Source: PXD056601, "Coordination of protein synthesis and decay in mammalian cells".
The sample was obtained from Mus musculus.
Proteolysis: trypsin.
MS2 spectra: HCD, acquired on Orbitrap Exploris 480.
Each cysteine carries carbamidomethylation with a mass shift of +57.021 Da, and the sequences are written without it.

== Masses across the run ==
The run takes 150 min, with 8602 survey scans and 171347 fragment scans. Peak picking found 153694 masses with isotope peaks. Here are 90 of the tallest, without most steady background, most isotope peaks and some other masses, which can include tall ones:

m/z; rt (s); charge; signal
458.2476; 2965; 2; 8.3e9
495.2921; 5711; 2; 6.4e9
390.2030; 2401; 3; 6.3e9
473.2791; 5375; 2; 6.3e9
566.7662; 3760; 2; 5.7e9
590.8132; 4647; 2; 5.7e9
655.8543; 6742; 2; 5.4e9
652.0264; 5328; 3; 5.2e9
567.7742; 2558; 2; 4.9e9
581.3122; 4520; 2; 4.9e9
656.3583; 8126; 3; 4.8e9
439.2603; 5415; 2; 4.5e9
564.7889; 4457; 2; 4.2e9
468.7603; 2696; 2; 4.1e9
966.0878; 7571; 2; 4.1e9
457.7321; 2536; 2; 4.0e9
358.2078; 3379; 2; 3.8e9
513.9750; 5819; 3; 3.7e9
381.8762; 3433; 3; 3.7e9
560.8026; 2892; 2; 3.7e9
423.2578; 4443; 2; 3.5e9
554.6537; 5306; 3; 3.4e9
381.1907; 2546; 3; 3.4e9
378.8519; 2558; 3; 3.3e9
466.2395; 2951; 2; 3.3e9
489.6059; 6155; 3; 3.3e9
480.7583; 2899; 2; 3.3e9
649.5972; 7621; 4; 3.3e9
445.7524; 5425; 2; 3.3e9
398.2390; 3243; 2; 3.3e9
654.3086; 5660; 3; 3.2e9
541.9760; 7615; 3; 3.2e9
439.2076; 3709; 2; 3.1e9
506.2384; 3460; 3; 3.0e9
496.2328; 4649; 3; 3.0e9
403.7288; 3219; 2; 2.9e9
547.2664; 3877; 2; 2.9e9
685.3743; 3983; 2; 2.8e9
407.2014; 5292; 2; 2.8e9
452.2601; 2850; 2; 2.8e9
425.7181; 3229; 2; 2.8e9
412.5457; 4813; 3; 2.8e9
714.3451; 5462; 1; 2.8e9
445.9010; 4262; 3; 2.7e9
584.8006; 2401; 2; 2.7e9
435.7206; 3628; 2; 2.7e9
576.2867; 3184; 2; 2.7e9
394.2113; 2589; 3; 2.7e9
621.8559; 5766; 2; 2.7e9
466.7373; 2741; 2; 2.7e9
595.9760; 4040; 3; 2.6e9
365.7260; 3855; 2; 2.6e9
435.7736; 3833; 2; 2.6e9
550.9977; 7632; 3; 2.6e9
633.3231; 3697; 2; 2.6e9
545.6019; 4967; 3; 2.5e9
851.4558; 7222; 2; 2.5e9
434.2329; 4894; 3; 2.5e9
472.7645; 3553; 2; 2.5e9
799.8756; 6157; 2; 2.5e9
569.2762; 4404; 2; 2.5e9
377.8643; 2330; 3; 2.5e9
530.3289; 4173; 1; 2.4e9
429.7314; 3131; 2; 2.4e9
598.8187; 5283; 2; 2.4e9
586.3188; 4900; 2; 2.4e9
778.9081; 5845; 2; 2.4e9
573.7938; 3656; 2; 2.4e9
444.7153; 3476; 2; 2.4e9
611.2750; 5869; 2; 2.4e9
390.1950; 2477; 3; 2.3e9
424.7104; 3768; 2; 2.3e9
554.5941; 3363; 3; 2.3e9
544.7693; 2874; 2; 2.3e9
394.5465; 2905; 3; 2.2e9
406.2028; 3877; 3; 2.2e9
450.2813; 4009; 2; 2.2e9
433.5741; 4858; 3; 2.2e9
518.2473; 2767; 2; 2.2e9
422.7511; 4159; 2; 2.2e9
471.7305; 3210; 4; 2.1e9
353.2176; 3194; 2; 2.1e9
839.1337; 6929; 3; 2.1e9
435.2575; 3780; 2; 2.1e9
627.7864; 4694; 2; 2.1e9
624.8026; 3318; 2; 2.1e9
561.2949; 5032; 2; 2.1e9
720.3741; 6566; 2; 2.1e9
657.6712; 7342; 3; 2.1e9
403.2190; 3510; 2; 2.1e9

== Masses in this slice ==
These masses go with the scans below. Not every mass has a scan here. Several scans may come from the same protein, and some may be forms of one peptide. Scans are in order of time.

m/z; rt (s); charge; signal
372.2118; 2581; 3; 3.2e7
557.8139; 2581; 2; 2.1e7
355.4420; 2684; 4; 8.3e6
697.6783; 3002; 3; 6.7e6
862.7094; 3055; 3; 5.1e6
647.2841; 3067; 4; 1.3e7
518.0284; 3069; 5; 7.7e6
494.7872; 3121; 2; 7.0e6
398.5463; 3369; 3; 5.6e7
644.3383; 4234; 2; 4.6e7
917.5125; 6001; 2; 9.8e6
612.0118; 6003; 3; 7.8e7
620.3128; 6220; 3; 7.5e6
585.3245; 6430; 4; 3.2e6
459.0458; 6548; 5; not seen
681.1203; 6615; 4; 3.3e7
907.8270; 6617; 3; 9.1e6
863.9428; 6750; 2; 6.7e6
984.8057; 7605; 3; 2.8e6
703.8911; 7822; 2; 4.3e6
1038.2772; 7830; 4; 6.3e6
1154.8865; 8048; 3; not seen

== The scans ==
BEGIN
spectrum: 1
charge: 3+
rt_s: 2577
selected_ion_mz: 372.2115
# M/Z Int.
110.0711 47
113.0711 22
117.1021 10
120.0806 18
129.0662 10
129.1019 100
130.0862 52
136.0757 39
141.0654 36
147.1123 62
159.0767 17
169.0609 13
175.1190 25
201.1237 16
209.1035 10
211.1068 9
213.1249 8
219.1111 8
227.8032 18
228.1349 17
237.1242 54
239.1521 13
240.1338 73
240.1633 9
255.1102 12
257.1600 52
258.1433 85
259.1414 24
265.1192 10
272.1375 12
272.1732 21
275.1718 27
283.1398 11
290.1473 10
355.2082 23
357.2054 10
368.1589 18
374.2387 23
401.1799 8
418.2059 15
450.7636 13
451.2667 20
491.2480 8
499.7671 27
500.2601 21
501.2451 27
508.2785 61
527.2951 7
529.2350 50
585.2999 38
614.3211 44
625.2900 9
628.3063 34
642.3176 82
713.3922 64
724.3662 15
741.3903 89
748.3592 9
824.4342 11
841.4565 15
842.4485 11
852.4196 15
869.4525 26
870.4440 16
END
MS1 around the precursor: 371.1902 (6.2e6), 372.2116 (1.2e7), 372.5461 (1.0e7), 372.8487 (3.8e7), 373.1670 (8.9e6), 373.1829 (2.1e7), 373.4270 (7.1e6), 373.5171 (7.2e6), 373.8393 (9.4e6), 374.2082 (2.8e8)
Peptide matches:
  VDREQLVQK (prob. 99%)
Fragment ions: 129.1019 (y1-H2O), 130.0862 (y1-NH3), 147.1123 (y1), 257.1600 (y2-H2O), 258.1433 (y2-NH3), 275.1718 (y2), 374.2387 (y3), 401.1799 (internal DRE), 450.7636 (y7^2+), 499.7671 (y8-NH3^2+), 508.2785 (y8^2+), 527.2951 (internal REQL), 529.2350 (internal DREQ), 628.3063 (b5), 713.3922 (a6), 724.3662 (b6-NH3), 741.3903 (b6)

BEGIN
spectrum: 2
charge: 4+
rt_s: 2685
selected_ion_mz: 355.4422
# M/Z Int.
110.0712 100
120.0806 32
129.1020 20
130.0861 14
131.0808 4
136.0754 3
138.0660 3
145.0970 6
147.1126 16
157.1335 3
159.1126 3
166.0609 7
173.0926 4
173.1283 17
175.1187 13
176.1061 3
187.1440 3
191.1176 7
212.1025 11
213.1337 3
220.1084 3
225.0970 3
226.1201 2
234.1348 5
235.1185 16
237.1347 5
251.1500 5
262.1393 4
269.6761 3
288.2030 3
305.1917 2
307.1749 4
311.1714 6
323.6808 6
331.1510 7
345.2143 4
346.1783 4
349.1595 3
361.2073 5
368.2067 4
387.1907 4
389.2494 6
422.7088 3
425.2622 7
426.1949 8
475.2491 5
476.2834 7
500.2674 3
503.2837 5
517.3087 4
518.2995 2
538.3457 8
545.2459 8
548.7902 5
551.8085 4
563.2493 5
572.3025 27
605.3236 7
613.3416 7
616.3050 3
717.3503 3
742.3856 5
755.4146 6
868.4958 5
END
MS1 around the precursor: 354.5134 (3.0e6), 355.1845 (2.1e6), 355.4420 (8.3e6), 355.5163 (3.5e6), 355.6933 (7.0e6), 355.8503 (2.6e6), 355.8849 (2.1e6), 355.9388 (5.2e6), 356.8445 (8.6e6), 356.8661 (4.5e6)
Peptide matches:
  TGSAPHLTHQTLR (prob. 99%)
Fragment ions: 110.0712 (Imm-H), 131.0808 (a2), 175.1187 (y1), 288.2030 (y2), 368.2067 (y9^3+), 389.2494 (y3), 503.2837 (y8^2+), 517.3087 (y4), 551.8085 (y9^2+), 755.4146 (y6), 868.4958 (y7)

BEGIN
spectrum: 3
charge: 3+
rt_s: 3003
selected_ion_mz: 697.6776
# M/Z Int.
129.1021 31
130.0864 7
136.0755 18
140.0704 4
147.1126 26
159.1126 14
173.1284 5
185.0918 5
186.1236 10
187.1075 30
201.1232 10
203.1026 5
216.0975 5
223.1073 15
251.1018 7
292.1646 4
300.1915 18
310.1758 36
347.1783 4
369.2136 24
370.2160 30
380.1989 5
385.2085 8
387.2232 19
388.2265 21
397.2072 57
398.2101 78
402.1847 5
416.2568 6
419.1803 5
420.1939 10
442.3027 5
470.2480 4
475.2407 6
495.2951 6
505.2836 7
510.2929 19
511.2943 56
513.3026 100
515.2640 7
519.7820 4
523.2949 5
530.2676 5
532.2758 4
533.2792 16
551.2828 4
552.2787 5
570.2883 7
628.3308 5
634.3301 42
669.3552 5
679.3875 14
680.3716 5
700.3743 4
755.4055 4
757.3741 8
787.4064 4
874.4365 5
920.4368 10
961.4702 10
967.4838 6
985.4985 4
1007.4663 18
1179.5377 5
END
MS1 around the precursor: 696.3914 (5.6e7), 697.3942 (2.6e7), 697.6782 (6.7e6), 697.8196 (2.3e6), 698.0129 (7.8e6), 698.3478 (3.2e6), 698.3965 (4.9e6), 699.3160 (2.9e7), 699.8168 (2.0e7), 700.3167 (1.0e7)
Peptide matches:
  ETGKPKGDATVSYEDPPTAK (prob. 90%)
Fragment ions: 129.1021 (y1-H2O), 130.0864 (y1-NH3), 136.0755 (Imm-Y), 147.1126 (y1), 201.1232 (y2-NH3), 203.1026 (a2), 398.2101 (b4-H2O), 416.2568 (y4), 495.2951 (y5-H2O), 513.3026 (y5), 570.2883 (internal PKGDAT), 628.3308 (y6), 680.3716 (b7-H2O), 757.3741 (y7), 920.4368 (y8), 967.4838 (b10-H2O), 985.4985 (b10), 1007.4663 (y9)

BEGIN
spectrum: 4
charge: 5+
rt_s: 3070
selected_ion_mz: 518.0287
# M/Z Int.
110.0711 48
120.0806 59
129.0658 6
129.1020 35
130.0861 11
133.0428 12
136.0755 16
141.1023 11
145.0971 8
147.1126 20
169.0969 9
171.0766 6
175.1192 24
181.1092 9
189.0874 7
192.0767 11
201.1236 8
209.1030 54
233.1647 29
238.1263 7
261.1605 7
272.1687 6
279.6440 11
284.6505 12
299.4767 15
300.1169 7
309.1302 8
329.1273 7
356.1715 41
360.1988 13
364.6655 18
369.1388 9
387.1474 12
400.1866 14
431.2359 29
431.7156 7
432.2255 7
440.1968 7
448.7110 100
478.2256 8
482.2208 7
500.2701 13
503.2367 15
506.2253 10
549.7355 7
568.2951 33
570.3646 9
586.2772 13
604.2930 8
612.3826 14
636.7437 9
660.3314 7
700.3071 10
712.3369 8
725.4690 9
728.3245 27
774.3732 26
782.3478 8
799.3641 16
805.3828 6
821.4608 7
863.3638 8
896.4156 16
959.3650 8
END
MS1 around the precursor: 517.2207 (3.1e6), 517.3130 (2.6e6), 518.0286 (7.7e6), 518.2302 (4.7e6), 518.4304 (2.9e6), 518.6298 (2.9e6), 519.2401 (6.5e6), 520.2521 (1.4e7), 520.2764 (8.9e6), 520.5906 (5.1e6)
Peptide matches:
  AHFFTQGSAHSDTTSDPACHAANR (prob. 99%)
Fragment ions: 110.0711 (Imm-H), 120.0806 (Imm-F), 133.0428 (Imm-C(cam)), 141.1023 (internal PA-CO), 169.0969 (internal PA), 171.0766 (internal TS-H2O), 175.1192 (y1), 181.1092 (a2), 189.0874 (internal TS), 209.1030 (b2), 284.6505 (y5^2+), 299.4767 (y8^3+), 300.1169 (internal SDP), 329.1273 (internal PAC), 356.1715 (b3), 360.1988 (y3), 364.6655 (y6^2+), 400.1866 (y7^2+), 431.2359 (y4), 440.1968 (y8-NH3^2+), 448.7110 (y8^2+), 503.2367 (b4), 506.2253 (y9^2+), 549.7355 (y10^2+), 568.2951 (y5), 604.2930 (b5), 728.3245 (y6), 799.3641 (y7), 896.4156 (y8)

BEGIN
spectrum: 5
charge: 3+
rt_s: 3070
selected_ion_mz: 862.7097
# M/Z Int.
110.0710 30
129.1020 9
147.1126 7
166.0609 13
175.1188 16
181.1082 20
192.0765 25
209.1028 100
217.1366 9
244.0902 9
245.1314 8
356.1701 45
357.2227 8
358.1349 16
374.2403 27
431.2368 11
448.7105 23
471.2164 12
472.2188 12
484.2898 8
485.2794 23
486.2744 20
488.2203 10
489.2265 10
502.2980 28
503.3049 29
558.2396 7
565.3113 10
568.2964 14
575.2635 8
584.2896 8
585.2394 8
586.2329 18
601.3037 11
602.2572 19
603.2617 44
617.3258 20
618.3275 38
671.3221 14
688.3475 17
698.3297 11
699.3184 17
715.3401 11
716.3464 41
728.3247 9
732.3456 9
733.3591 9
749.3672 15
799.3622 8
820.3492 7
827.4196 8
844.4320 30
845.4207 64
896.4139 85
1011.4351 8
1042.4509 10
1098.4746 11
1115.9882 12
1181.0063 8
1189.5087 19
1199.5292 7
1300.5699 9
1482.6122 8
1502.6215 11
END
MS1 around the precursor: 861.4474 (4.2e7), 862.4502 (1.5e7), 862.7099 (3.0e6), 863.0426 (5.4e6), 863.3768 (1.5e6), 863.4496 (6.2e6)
The same neutral mass as scan 4, at another charge and at about the same time. The peaks in common include scan 4's b3, y1, y4, y5, y6, y7, y8 and y8^2+.
Peptide matches:
  AHFFTQGSAHSDTTSDPACHAANR (prob. 99%)
Fragment ions: 110.0710 (Imm-H), 175.1188 (y1), 181.1082 (a2), 209.1028 (b2), 356.1701 (b3), 431.2368 (y4), 448.7105 (y8^2+), 568.2964 (y5), 728.3247 (y6), 732.3456 (b6), 799.3622 (y7), 820.3492 (y15^2+), 896.4139 (y8), 1011.4351 (y9), 1042.4509 (y20^2+), 1098.4746 (y10), 1115.9882 (y21^2+), 1181.0063 (y22-NH3^2+), 1189.5087 (y22^2+), 1199.5292 (y11), 1300.5699 (y12), 1502.6215 (y14)

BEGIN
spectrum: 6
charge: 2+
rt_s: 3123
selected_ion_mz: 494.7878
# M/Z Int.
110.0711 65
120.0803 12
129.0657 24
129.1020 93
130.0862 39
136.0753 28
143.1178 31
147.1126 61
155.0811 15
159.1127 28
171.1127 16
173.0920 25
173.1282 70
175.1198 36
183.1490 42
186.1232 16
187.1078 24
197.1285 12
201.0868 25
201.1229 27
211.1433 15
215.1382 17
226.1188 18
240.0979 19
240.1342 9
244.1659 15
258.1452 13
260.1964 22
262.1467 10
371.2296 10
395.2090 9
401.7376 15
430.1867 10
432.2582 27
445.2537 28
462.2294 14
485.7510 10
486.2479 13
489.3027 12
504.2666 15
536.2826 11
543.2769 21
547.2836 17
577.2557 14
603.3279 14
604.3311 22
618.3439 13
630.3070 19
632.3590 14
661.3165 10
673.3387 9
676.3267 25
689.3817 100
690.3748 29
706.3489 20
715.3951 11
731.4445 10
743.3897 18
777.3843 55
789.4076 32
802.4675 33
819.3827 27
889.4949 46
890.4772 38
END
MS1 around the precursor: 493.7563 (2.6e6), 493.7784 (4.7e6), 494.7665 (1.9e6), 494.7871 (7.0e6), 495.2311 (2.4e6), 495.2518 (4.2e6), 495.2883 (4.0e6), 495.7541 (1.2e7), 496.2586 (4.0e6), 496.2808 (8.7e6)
Peptide matches:
  VSIGKDELK (prob. 99%)
Fragment ions: 129.1020 (y1-H2O), 130.0862 (y1-NH3), 147.1126 (y1), 159.1127 (a2), 187.1078 (b2), 240.1342 (internal SIG-H2O), 258.1452 (internal SIG), 260.1964 (y2), 371.2296 (y3-H2O), 401.7376 (y7^2+), 445.2537 (y8^2+), 504.2666 (y4), 632.3590 (y5), 689.3817 (y6), 802.4675 (y7), 889.4949 (y8)

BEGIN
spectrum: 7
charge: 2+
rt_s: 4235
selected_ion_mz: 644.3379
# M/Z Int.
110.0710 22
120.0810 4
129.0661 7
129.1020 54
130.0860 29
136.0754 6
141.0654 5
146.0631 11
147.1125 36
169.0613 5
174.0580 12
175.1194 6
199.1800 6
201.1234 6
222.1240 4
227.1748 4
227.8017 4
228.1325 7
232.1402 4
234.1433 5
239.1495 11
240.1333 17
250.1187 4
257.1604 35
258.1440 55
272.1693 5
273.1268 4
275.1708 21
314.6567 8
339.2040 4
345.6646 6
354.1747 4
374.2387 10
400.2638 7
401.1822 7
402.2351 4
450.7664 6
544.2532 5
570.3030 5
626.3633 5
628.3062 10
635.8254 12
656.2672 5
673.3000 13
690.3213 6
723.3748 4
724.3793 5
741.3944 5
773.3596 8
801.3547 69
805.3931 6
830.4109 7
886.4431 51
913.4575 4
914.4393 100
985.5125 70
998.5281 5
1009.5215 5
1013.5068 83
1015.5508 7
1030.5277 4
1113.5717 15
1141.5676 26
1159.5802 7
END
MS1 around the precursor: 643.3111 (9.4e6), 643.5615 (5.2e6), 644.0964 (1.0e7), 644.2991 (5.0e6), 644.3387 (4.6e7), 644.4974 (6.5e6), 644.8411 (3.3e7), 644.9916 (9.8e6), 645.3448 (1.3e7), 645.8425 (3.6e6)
Against scan 1, this peptide measures about 173.05 Da heavier. The peaks in common include that scan's y1, y2, y3 and y7^2+. Moved by the same mass: that scan's b5 to 801.3547 (b6 here), b6 to 914.4393 (b7 here).
Peptide matches:
  [+42.0106]-MVDREQLVQK (prob. 99%)
Fragment ions: 129.1020 (y1-H2O), 130.0860 (y1-NH3), 146.0631 (a1), 147.1125 (y1), 174.0580 (b1), 228.1325 (internal VQ), 257.1604 (y2-H2O), 258.1440 (y2-NH3), 273.1268 (b2), 275.1708 (y2), 374.2387 (y3), 401.1822 (b6^2+), 450.7664 (y7^2+), 544.2532 (b4), 635.8254 (precursor-NH3^2+), 656.2672 (b5-NH3), 673.3000 (b5), 773.3596 (a6), 801.3547 (b6), 886.4431 (a7), 914.4393 (b7), 985.5125 (a8), 998.5281 (y8-NH3), 1013.5068 (b8), 1015.5508 (y8), 1113.5717 (a9), 1141.5676 (b9)

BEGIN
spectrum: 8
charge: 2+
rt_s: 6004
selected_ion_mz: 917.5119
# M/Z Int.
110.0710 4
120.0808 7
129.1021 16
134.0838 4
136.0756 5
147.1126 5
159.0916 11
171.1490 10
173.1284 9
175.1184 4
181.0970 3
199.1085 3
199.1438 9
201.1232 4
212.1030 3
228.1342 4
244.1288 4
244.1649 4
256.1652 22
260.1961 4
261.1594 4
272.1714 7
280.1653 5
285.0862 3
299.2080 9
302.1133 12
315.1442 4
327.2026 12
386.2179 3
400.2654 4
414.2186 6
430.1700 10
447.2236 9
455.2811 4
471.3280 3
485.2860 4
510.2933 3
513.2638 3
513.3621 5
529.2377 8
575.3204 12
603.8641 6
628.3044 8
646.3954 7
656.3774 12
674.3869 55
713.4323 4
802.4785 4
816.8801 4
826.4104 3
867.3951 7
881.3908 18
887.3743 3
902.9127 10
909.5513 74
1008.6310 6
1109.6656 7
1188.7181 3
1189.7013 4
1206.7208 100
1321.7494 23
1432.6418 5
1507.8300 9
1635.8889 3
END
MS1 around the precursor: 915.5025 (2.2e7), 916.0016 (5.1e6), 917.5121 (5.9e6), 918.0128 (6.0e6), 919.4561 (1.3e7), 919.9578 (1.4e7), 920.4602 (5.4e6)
Peptide matches:
  VVGAWDPTVPVAEIKPR (prob. 99%)
Fragment ions: 159.0916 (Imm-W), 171.1490 (a2), 173.1284 (internal TV-CO), 175.1184 (y1), 181.0970 (internal PT-H2O), 199.1085 (internal PT), 199.1438 (b2), 201.1232 (internal TV), 228.1342 (internal VGA), 256.1652 (b3), 272.1714 (y2), 299.2080 (a4), 302.1133 (internal WD), 315.1442 (internal GAW), 327.2026 (b4), 400.2654 (y3), 430.1700 (internal GAWD), 455.2811 (y8^2+), 510.2933 (internal PVAEI), 603.8641 (y11^2+), 628.3044 (b6), 713.4323 (y6), 826.4104 (b8), 909.5513 (y8), 1008.6310 (y9), 1109.6656 (y10), 1188.7181 (y11-H2O), 1189.7013 (y11-NH3), 1206.7208 (y11), 1321.7494 (y12), 1507.8300 (y13), 1635.8889 (y15)

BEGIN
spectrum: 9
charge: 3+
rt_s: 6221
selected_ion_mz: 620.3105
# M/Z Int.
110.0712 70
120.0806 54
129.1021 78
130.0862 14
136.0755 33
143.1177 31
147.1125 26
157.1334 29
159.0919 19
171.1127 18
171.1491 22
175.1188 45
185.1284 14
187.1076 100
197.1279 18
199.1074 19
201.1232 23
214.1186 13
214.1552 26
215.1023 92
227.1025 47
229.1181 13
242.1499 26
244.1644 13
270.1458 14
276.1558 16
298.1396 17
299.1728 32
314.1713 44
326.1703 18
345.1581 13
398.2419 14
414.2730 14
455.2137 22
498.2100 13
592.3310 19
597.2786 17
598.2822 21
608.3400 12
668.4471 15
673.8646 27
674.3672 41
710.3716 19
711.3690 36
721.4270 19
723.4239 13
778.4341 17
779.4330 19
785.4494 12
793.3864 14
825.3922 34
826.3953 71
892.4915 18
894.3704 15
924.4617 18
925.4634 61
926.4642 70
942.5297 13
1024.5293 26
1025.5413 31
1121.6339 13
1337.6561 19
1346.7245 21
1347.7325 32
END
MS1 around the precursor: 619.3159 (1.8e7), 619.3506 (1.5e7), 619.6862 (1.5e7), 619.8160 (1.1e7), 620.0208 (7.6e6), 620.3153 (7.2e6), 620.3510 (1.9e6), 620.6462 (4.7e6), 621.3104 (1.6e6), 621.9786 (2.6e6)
Peptide matches:
  LAEAHPDCLMLNFTVK (prob. 90%)
Fragment ions: 110.0712 (Imm-H), 120.0806 (Imm-F), 129.1021 (y1-H2O), 130.0862 (y1-NH3), 147.1125 (y1), 157.1334 (a2), 185.1284 (b2), 314.1713 (b3), 608.3400 (y5), 721.4270 (y6), 894.3704 (b8), 1337.6561 (y11)
Probable second peptide in the scan: DVVVDLVCYR [z=2] - 175.1188 (y1), 215.1023 (b2), 498.2100 (y3), 597.2786 (y4), 825.3922 (y6), 924.4617 (y7)

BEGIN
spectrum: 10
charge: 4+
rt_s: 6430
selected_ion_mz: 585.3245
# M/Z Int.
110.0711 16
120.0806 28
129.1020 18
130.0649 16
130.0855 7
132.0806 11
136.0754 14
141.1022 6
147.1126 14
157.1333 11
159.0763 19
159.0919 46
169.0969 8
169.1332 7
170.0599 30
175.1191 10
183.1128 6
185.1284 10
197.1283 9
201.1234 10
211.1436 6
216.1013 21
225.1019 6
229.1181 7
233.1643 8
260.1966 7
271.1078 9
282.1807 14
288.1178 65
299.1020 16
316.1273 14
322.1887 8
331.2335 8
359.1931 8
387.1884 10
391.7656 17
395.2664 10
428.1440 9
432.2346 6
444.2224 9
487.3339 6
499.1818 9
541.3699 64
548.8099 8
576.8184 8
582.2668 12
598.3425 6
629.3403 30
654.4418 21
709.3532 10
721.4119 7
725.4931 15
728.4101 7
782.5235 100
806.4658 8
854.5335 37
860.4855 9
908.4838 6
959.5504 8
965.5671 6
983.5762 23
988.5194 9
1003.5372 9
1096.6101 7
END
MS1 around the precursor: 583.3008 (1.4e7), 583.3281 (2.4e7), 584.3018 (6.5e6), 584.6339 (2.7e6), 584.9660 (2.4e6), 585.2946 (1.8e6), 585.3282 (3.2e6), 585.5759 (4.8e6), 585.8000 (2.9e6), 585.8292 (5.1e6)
Peptide matches:
  IALGNEEGLFVVHVTKDEIVR (prob. 90%)
Fragment ions: 110.0711 (Imm-H), 120.0806 (Imm-F), 157.1333 (a2), 175.1191 (y1), 185.1284 (b2), 548.8099 (y9^2+), 598.3425 (y10^2+), 709.3532 (b7-H2O), 721.4119 (y12^2+), 806.4658 (y14^2+), 860.4855 (y7), 959.5504 (y8), 1096.6101 (y9)

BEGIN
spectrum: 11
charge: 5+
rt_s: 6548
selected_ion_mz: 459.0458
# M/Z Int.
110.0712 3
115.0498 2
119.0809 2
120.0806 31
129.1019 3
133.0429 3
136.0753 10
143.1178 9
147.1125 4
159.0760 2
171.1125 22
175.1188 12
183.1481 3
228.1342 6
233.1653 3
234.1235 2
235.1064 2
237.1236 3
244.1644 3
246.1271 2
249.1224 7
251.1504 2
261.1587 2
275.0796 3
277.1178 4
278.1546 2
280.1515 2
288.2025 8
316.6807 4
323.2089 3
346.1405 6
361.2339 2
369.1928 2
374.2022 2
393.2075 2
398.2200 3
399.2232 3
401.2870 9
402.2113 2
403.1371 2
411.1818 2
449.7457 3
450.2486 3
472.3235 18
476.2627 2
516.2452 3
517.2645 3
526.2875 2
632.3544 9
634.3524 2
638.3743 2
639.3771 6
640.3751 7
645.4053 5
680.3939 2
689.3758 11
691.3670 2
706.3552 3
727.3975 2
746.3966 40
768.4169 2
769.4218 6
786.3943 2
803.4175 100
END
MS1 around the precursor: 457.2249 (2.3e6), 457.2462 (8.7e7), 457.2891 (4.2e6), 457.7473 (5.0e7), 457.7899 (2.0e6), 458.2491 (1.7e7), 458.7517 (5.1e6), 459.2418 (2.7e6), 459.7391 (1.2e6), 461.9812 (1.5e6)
Peptide matches: not identified

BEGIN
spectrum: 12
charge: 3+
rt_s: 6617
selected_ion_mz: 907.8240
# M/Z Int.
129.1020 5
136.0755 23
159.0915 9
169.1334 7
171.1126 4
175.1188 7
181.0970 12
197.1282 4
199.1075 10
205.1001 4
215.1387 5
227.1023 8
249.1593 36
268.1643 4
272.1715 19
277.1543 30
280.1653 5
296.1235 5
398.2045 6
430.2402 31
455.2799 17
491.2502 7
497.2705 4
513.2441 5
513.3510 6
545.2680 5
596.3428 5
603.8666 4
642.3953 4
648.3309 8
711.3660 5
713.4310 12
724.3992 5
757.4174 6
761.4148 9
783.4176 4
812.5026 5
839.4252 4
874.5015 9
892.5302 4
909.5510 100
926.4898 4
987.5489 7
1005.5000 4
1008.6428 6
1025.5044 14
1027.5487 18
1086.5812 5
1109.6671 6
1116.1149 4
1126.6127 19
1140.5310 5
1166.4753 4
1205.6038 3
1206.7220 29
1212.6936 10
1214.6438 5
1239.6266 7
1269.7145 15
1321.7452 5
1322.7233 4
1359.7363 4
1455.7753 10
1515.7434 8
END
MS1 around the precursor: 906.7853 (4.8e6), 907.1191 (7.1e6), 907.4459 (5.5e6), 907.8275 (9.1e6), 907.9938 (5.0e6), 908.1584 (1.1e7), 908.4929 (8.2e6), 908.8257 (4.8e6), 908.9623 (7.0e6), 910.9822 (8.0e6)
Against scan 8, this peptide measures about 887.44 Da heavier. Shared peaks include that scan's y2, y6, y8, y8^2+, y10, y11, y11^2+ and y12. Shifted by that mass: that scan's b2 to 1086.5812 (b10 here), b4 to 1214.6438 (b12 here), b6 to 1515.7434 (b14 here).
Peptide matches:
  YLVDPDGKVVGAWDPTVPVAEIKPR (prob. 99%)
Fragment ions: 136.0755 (Imm-Y), 159.0915 (Imm-W), 169.1334 (internal VP-CO), 171.1126 (internal VA), 175.1188 (y1), 181.0970 (internal PT-H2O), 197.1282 (internal VP), 199.1075 (internal PT), 249.1593 (a2), 268.1643 (internal PVA), 272.1715 (y2), 277.1543 (b2), 398.2045 (internal PDGK), 455.2799 (y8^2+), 491.2502 (b4), 497.2705 (internal PDGKV), 513.3510 (y4), 596.3428 (internal PDGKVV), 603.8666 (y11^2+), 642.3953 (y5), 713.4310 (y6), 812.5026 (y7), 892.5302 (y8-NH3), 909.5510 (y8), 1086.5812 (b10), 1109.6671 (y10), 1116.1149 (y21^2+), 1206.7220 (y11), 1214.6438 (b12), 1321.7452 (y12), 1515.7434 (b14)
Probable second peptide in the scan: TMQGEGPQLLLSEAVSR [z=2] - 648.3309 (y6), 761.4148 (y7), 874.5015 (y8), 1212.6936 (y11), 1269.7145 (y12), 1455.7753 (y14)

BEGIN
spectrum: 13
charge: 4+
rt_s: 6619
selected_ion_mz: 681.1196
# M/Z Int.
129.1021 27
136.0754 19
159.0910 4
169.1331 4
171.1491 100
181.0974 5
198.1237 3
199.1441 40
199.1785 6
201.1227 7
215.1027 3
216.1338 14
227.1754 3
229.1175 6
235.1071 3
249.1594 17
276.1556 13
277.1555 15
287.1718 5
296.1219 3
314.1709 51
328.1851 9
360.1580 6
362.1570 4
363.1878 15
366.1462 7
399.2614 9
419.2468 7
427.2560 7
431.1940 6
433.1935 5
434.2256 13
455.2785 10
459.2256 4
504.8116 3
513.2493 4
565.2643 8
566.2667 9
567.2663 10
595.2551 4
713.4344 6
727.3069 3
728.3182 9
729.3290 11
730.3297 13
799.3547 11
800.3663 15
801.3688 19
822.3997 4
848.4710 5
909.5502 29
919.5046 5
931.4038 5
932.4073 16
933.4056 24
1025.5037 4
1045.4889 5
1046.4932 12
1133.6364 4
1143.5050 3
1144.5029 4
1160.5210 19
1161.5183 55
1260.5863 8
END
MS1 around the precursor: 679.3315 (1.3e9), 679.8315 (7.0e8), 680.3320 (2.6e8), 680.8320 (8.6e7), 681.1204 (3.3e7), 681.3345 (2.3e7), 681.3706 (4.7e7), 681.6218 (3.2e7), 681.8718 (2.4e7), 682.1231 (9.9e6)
Same neutral mass as scan 12, at another charge and at about the same time. Shared peaks include that scan's b2, y6, y8 and y8^2+.
Peptide matches:
  YLVDPDGKVVGAWDPTVPVAEIKPR (prob. 60%)
Fragment ions: 136.0754 (Imm-Y), 159.0910 (Imm-W), 249.1594 (a2), 277.1555 (b2), 455.2785 (y8^2+), 504.8116 (y9^2+), 713.4344 (y6), 909.5502 (y8)

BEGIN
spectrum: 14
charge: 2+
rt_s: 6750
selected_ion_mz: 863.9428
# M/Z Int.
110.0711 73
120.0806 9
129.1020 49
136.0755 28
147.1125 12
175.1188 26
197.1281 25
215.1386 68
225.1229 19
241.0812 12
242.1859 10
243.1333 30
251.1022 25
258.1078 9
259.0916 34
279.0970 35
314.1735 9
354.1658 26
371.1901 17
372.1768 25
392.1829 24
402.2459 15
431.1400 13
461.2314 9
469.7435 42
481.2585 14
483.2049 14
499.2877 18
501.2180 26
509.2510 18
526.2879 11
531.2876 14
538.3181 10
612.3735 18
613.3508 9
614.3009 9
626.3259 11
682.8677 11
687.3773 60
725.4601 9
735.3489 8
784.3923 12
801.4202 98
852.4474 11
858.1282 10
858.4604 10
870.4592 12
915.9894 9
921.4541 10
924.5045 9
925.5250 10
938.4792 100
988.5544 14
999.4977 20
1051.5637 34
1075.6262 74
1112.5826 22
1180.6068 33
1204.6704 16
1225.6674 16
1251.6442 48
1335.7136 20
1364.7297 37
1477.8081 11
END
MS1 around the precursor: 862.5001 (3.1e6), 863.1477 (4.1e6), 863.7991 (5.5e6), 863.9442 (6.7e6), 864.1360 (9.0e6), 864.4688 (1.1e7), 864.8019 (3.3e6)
Peptide matches:
  DYIMEPSIFNTLKR (prob. 90%)
Fragment ions: 120.0806 (Imm-F), 136.0755 (Imm-Y), 175.1188 (y1), 251.1022 (a2), 279.0970 (b2), 392.1829 (b3), 538.3181 (y9^2+), 1075.6262 (y9), 1204.6704 (y10), 1335.7136 (y11)
Probable second peptide in the scan: EIEELKQELILAEIHNGVEQVR [z=3] - 243.1333 (b2), 372.1768 (b3), 402.2459 (y3), 501.2180 (b4), 531.2876 (y4), 614.3009 (b5), 687.3773 (y6), 801.4202 (y7), 870.4592 (b7), 938.4792 (y8), 999.4977 (b8), 1051.5637 (y9), 1112.5826 (b9), 1180.6068 (y10), 1225.6674 (b10), 1251.6442 (y11), 1364.7297 (y12), 1477.8081 (y13)

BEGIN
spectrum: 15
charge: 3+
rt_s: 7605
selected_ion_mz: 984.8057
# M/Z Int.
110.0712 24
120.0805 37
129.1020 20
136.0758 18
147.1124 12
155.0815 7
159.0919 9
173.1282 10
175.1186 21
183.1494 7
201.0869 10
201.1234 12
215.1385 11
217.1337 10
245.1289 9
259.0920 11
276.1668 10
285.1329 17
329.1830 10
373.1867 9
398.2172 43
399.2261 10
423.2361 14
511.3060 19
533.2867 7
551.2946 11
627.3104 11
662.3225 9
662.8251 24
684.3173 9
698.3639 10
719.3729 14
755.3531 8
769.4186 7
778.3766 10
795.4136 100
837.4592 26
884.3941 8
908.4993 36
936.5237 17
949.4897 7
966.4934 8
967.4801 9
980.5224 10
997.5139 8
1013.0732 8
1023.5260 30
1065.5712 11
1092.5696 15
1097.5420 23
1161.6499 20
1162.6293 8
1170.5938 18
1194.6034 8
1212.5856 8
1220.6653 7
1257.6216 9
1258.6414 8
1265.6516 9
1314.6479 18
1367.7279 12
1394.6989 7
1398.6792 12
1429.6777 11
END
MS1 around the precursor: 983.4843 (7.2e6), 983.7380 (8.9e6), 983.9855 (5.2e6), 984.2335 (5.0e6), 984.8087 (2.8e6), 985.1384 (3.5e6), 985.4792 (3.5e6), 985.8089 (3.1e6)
Peptide matches:
  FHLLPGTAVEEAEEDGSFDLPFQFTR (prob. 99%)
Fragment ions: 110.0712 (Imm-H), 120.0805 (Imm-F), 155.0815 (internal PG), 175.1186 (y1), 201.0869 (internal EA), 217.1337 (internal PF-CO), 245.1289 (internal PF), 259.0920 (internal EE), 276.1668 (y2), 285.1329 (b2), 329.1830 (internal GTAV), 373.1867 (internal PFQ), 398.2172 (b3), 423.2361 (y3), 511.3060 (b4), 533.2867 (b10^2+), 551.2946 (y4), 698.3639 (y5), 778.3766 (y6-NH3), 795.4136 (y6), 837.4592 (b8), 908.4993 (y7), 936.5237 (b9), 1023.5260 (y8), 1065.5712 (b10), 1170.5938 (y9), 1194.6034 (b11), 1257.6216 (y10), 1265.6516 (b12), 1314.6479 (y11), 1394.6989 (b13), 1429.6777 (y12)

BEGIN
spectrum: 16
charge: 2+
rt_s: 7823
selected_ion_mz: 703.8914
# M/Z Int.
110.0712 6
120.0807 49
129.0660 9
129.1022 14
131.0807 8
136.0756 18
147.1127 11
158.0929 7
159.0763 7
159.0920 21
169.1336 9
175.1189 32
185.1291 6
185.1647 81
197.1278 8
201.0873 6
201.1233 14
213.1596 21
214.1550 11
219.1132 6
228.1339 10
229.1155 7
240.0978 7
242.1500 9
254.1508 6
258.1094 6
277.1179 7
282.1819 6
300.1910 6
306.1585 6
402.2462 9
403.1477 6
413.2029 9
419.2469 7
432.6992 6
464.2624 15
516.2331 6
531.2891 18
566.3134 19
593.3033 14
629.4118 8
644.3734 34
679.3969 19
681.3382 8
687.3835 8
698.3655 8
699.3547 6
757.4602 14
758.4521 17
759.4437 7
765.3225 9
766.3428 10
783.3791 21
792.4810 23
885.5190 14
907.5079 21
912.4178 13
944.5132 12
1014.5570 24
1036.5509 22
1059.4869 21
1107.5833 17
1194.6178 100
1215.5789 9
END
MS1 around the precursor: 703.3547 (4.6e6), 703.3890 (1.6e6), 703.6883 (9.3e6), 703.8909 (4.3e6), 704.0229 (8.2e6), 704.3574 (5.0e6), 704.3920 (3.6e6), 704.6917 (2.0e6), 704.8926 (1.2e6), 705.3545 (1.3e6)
Peptide matches:
  VISAEDLLFLMR (prob. 99%)
Fragment ions: 120.0807 (Imm-F), 131.0807 (internal SA-CO), 158.0929 (y1-NH3), 159.0763 (internal SA), 175.1189 (y1), 185.1647 (a2), 201.0873 (internal AE), 201.1233 (internal IS), 213.1596 (b2), 282.1819 (b3-H2O), 300.1910 (b3), 306.1585 (y2), 403.1477 (internal SAED), 419.2469 (y3), 566.3134 (y4), 679.3969 (y5), 792.4810 (y6), 907.5079 (y7), 1036.5509 (y8), 1107.5833 (y9), 1194.6178 (y10)

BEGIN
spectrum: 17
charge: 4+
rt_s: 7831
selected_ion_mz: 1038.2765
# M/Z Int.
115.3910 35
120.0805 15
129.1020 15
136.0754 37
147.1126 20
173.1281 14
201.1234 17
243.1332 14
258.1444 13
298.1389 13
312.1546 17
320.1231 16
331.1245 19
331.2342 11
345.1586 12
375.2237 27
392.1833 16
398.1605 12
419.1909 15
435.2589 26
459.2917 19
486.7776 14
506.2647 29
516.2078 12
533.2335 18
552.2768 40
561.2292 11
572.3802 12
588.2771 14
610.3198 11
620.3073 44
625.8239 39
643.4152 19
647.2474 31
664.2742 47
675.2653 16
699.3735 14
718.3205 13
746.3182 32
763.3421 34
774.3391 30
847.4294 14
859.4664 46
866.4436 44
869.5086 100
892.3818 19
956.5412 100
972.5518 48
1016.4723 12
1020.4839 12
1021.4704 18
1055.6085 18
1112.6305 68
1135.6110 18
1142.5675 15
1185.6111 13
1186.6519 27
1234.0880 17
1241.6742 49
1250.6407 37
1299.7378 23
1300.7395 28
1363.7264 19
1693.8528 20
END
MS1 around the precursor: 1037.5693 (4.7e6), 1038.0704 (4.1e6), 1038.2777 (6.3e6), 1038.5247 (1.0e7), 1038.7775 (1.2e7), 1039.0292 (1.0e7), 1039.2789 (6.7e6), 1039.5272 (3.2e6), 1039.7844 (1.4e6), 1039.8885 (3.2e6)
Peptide matches:
  LTAHEPPLLYDLSQDPGENYNVLESIEGVSPEALQALK (prob. 90%)
Fragment ions: 129.1020 (y1-H2O), 136.0754 (Imm-Y), 147.1126 (y1), 173.1281 (internal LS-CO), 201.1234 (internal LS), 243.1332 (internal LE), 298.1389 (internal PEA), 331.1245 (internal SQD), 331.2342 (y3), 392.1833 (internal LYD), 435.2589 (y8^2+), 459.2917 (y4), 486.7776 (b9^2+), 552.2768 (b5), 561.2292 (internal PGENY), 572.3802 (y5), 610.3198 (internal PEALQA), 625.8239 (b11^2+), 643.4152 (y6), 699.3735 (internal PPLLYD), 847.4294 (b15^2+), 859.4664 (b8), 869.5086 (y8), 956.5412 (y9), 972.5518 (b9), 1055.6085 (y10), 1112.6305 (y11), 1135.6110 (b10), 1234.0880 (b22^2+), 1241.6742 (y12), 1250.6407 (b11), 1363.7264 (b12), 1693.8528 (b15)

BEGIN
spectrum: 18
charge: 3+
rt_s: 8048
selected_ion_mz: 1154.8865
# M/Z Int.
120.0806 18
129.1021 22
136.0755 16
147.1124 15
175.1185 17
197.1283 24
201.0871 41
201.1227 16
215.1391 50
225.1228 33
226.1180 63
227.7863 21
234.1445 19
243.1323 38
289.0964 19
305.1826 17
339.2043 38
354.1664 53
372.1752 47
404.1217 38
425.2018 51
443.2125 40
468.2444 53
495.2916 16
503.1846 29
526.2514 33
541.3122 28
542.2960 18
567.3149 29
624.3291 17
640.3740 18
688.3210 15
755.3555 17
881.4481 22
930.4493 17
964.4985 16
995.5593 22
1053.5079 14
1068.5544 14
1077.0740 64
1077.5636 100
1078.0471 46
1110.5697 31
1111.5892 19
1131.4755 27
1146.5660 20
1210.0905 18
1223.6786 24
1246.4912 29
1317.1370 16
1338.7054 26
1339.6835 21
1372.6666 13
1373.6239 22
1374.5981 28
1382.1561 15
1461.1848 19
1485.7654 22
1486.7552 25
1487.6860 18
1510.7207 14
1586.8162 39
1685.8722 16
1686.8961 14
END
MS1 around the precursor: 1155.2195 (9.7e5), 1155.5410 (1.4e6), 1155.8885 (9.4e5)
Peptide matches:
  ELEAVCQDVLSLLDNYLIKN[+0.9840]CSETQYESK (prob. 95%)
Fragment ions: 129.1021 (y1-H2O), 136.0755 (Imm-Y), 147.1124 (y1), 215.1391 (a2), 225.1228 (b2-H2O), 234.1445 (y2), 243.1323 (b2), 354.1664 (b3-H2O), 372.1752 (b3), 404.1217 (internal CQD), 425.2018 (b4-H2O), 443.2125 (b4), 526.2514 (y4), 755.3555 (y6), 1053.5079 (y17^2+), 1131.4755 (y9), 1210.0905 (y20^2+), 1246.4912 (y10), 1317.1370 (y22^2+), 1372.6666 (y23-NH3^2+), 1374.5981 (y11), 1461.1848 (y24^2+), 1487.6860 (y12), 1510.7207 (y25^2+)

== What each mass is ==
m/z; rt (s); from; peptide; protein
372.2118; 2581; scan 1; VDREQLVQK; Ywhag
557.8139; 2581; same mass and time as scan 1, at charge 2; VDREQLVQK; Ywhag
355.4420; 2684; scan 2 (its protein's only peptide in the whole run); TGSAPHLTHQTLR; Qtrt2 (rests on one peptide)
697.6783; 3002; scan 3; ETGKPKGDATVSYEDPPTAK; Ewsr1
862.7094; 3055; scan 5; AHFFTQGSAHSDTTSDPACHAANR; Arsa
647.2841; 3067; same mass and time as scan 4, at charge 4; AHFFTQGSAHSDTTSDPACHAANR; Arsa
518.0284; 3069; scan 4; AHFFTQGSAHSDTTSDPACHAANR; Arsa
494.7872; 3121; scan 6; VSIGKDELK; Nelfcd
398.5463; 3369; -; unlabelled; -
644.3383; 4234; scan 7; [+42.0106]-MVDREQLVQK; Ywhag
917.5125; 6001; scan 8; VVGAWDPTVPVAEIKPR; Gpx7
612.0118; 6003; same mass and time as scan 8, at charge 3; VVGAWDPTVPVAEIKPR; Gpx7
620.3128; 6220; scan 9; LAEAHPDCLMLNFTVK; Nelfcd
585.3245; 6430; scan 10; IALGNEEGLFVVHVTKDEIVR; Cdc42bpa
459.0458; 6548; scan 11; unlabelled; -
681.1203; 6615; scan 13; YLVDPDGKVVGAWDPTVPVAEIKPR (uncertain); Gpx7, if the peptide is right
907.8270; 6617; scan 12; YLVDPDGKVVGAWDPTVPVAEIKPR; Gpx7
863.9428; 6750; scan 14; DYIMEPSIFNTLKR; Nelfcd
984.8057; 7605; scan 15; FHLLPGTAVEEAEEDGSFDLPFQFTR; Cdc42ep2
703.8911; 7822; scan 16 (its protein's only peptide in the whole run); VISAEDLLFLMR; Supt3 (rests on one peptide)
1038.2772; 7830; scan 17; LTAHEPPLLYDLSQDPGENYNVLESIEGVSPEALQALK; Arsa
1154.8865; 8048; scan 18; ELEAVCQDVLSLLDNYLIKN[+0.9840]CSETQYESK; Ywhag

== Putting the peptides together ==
- Scans 1, 7 and 18: 3 peptides of 14-3-3 protein gamma (Ywhag, P61982). These scans cover residues 1-10 and 92-120 of its 247 residues.
- Scans 4, 5 and 17: 2 peptides of Arylsulfatase A (Arsa, P50428). These scans cover residues 395-456 of its 506 residues.
- Scans 6, 9 and 14: 3 peptides of Negative elongation factor D (Nelfcd, Q922L6). These scans cover residues 56-69, 163-178 and 377-385 of its 591 residues.
- Scans 8 and 12: 2 peptides of Glutathione peroxidase 7 (Gpx7, Q99LJ6). These scans cover residues 146-170 of its 186 residues. Scan 13 may belong here too.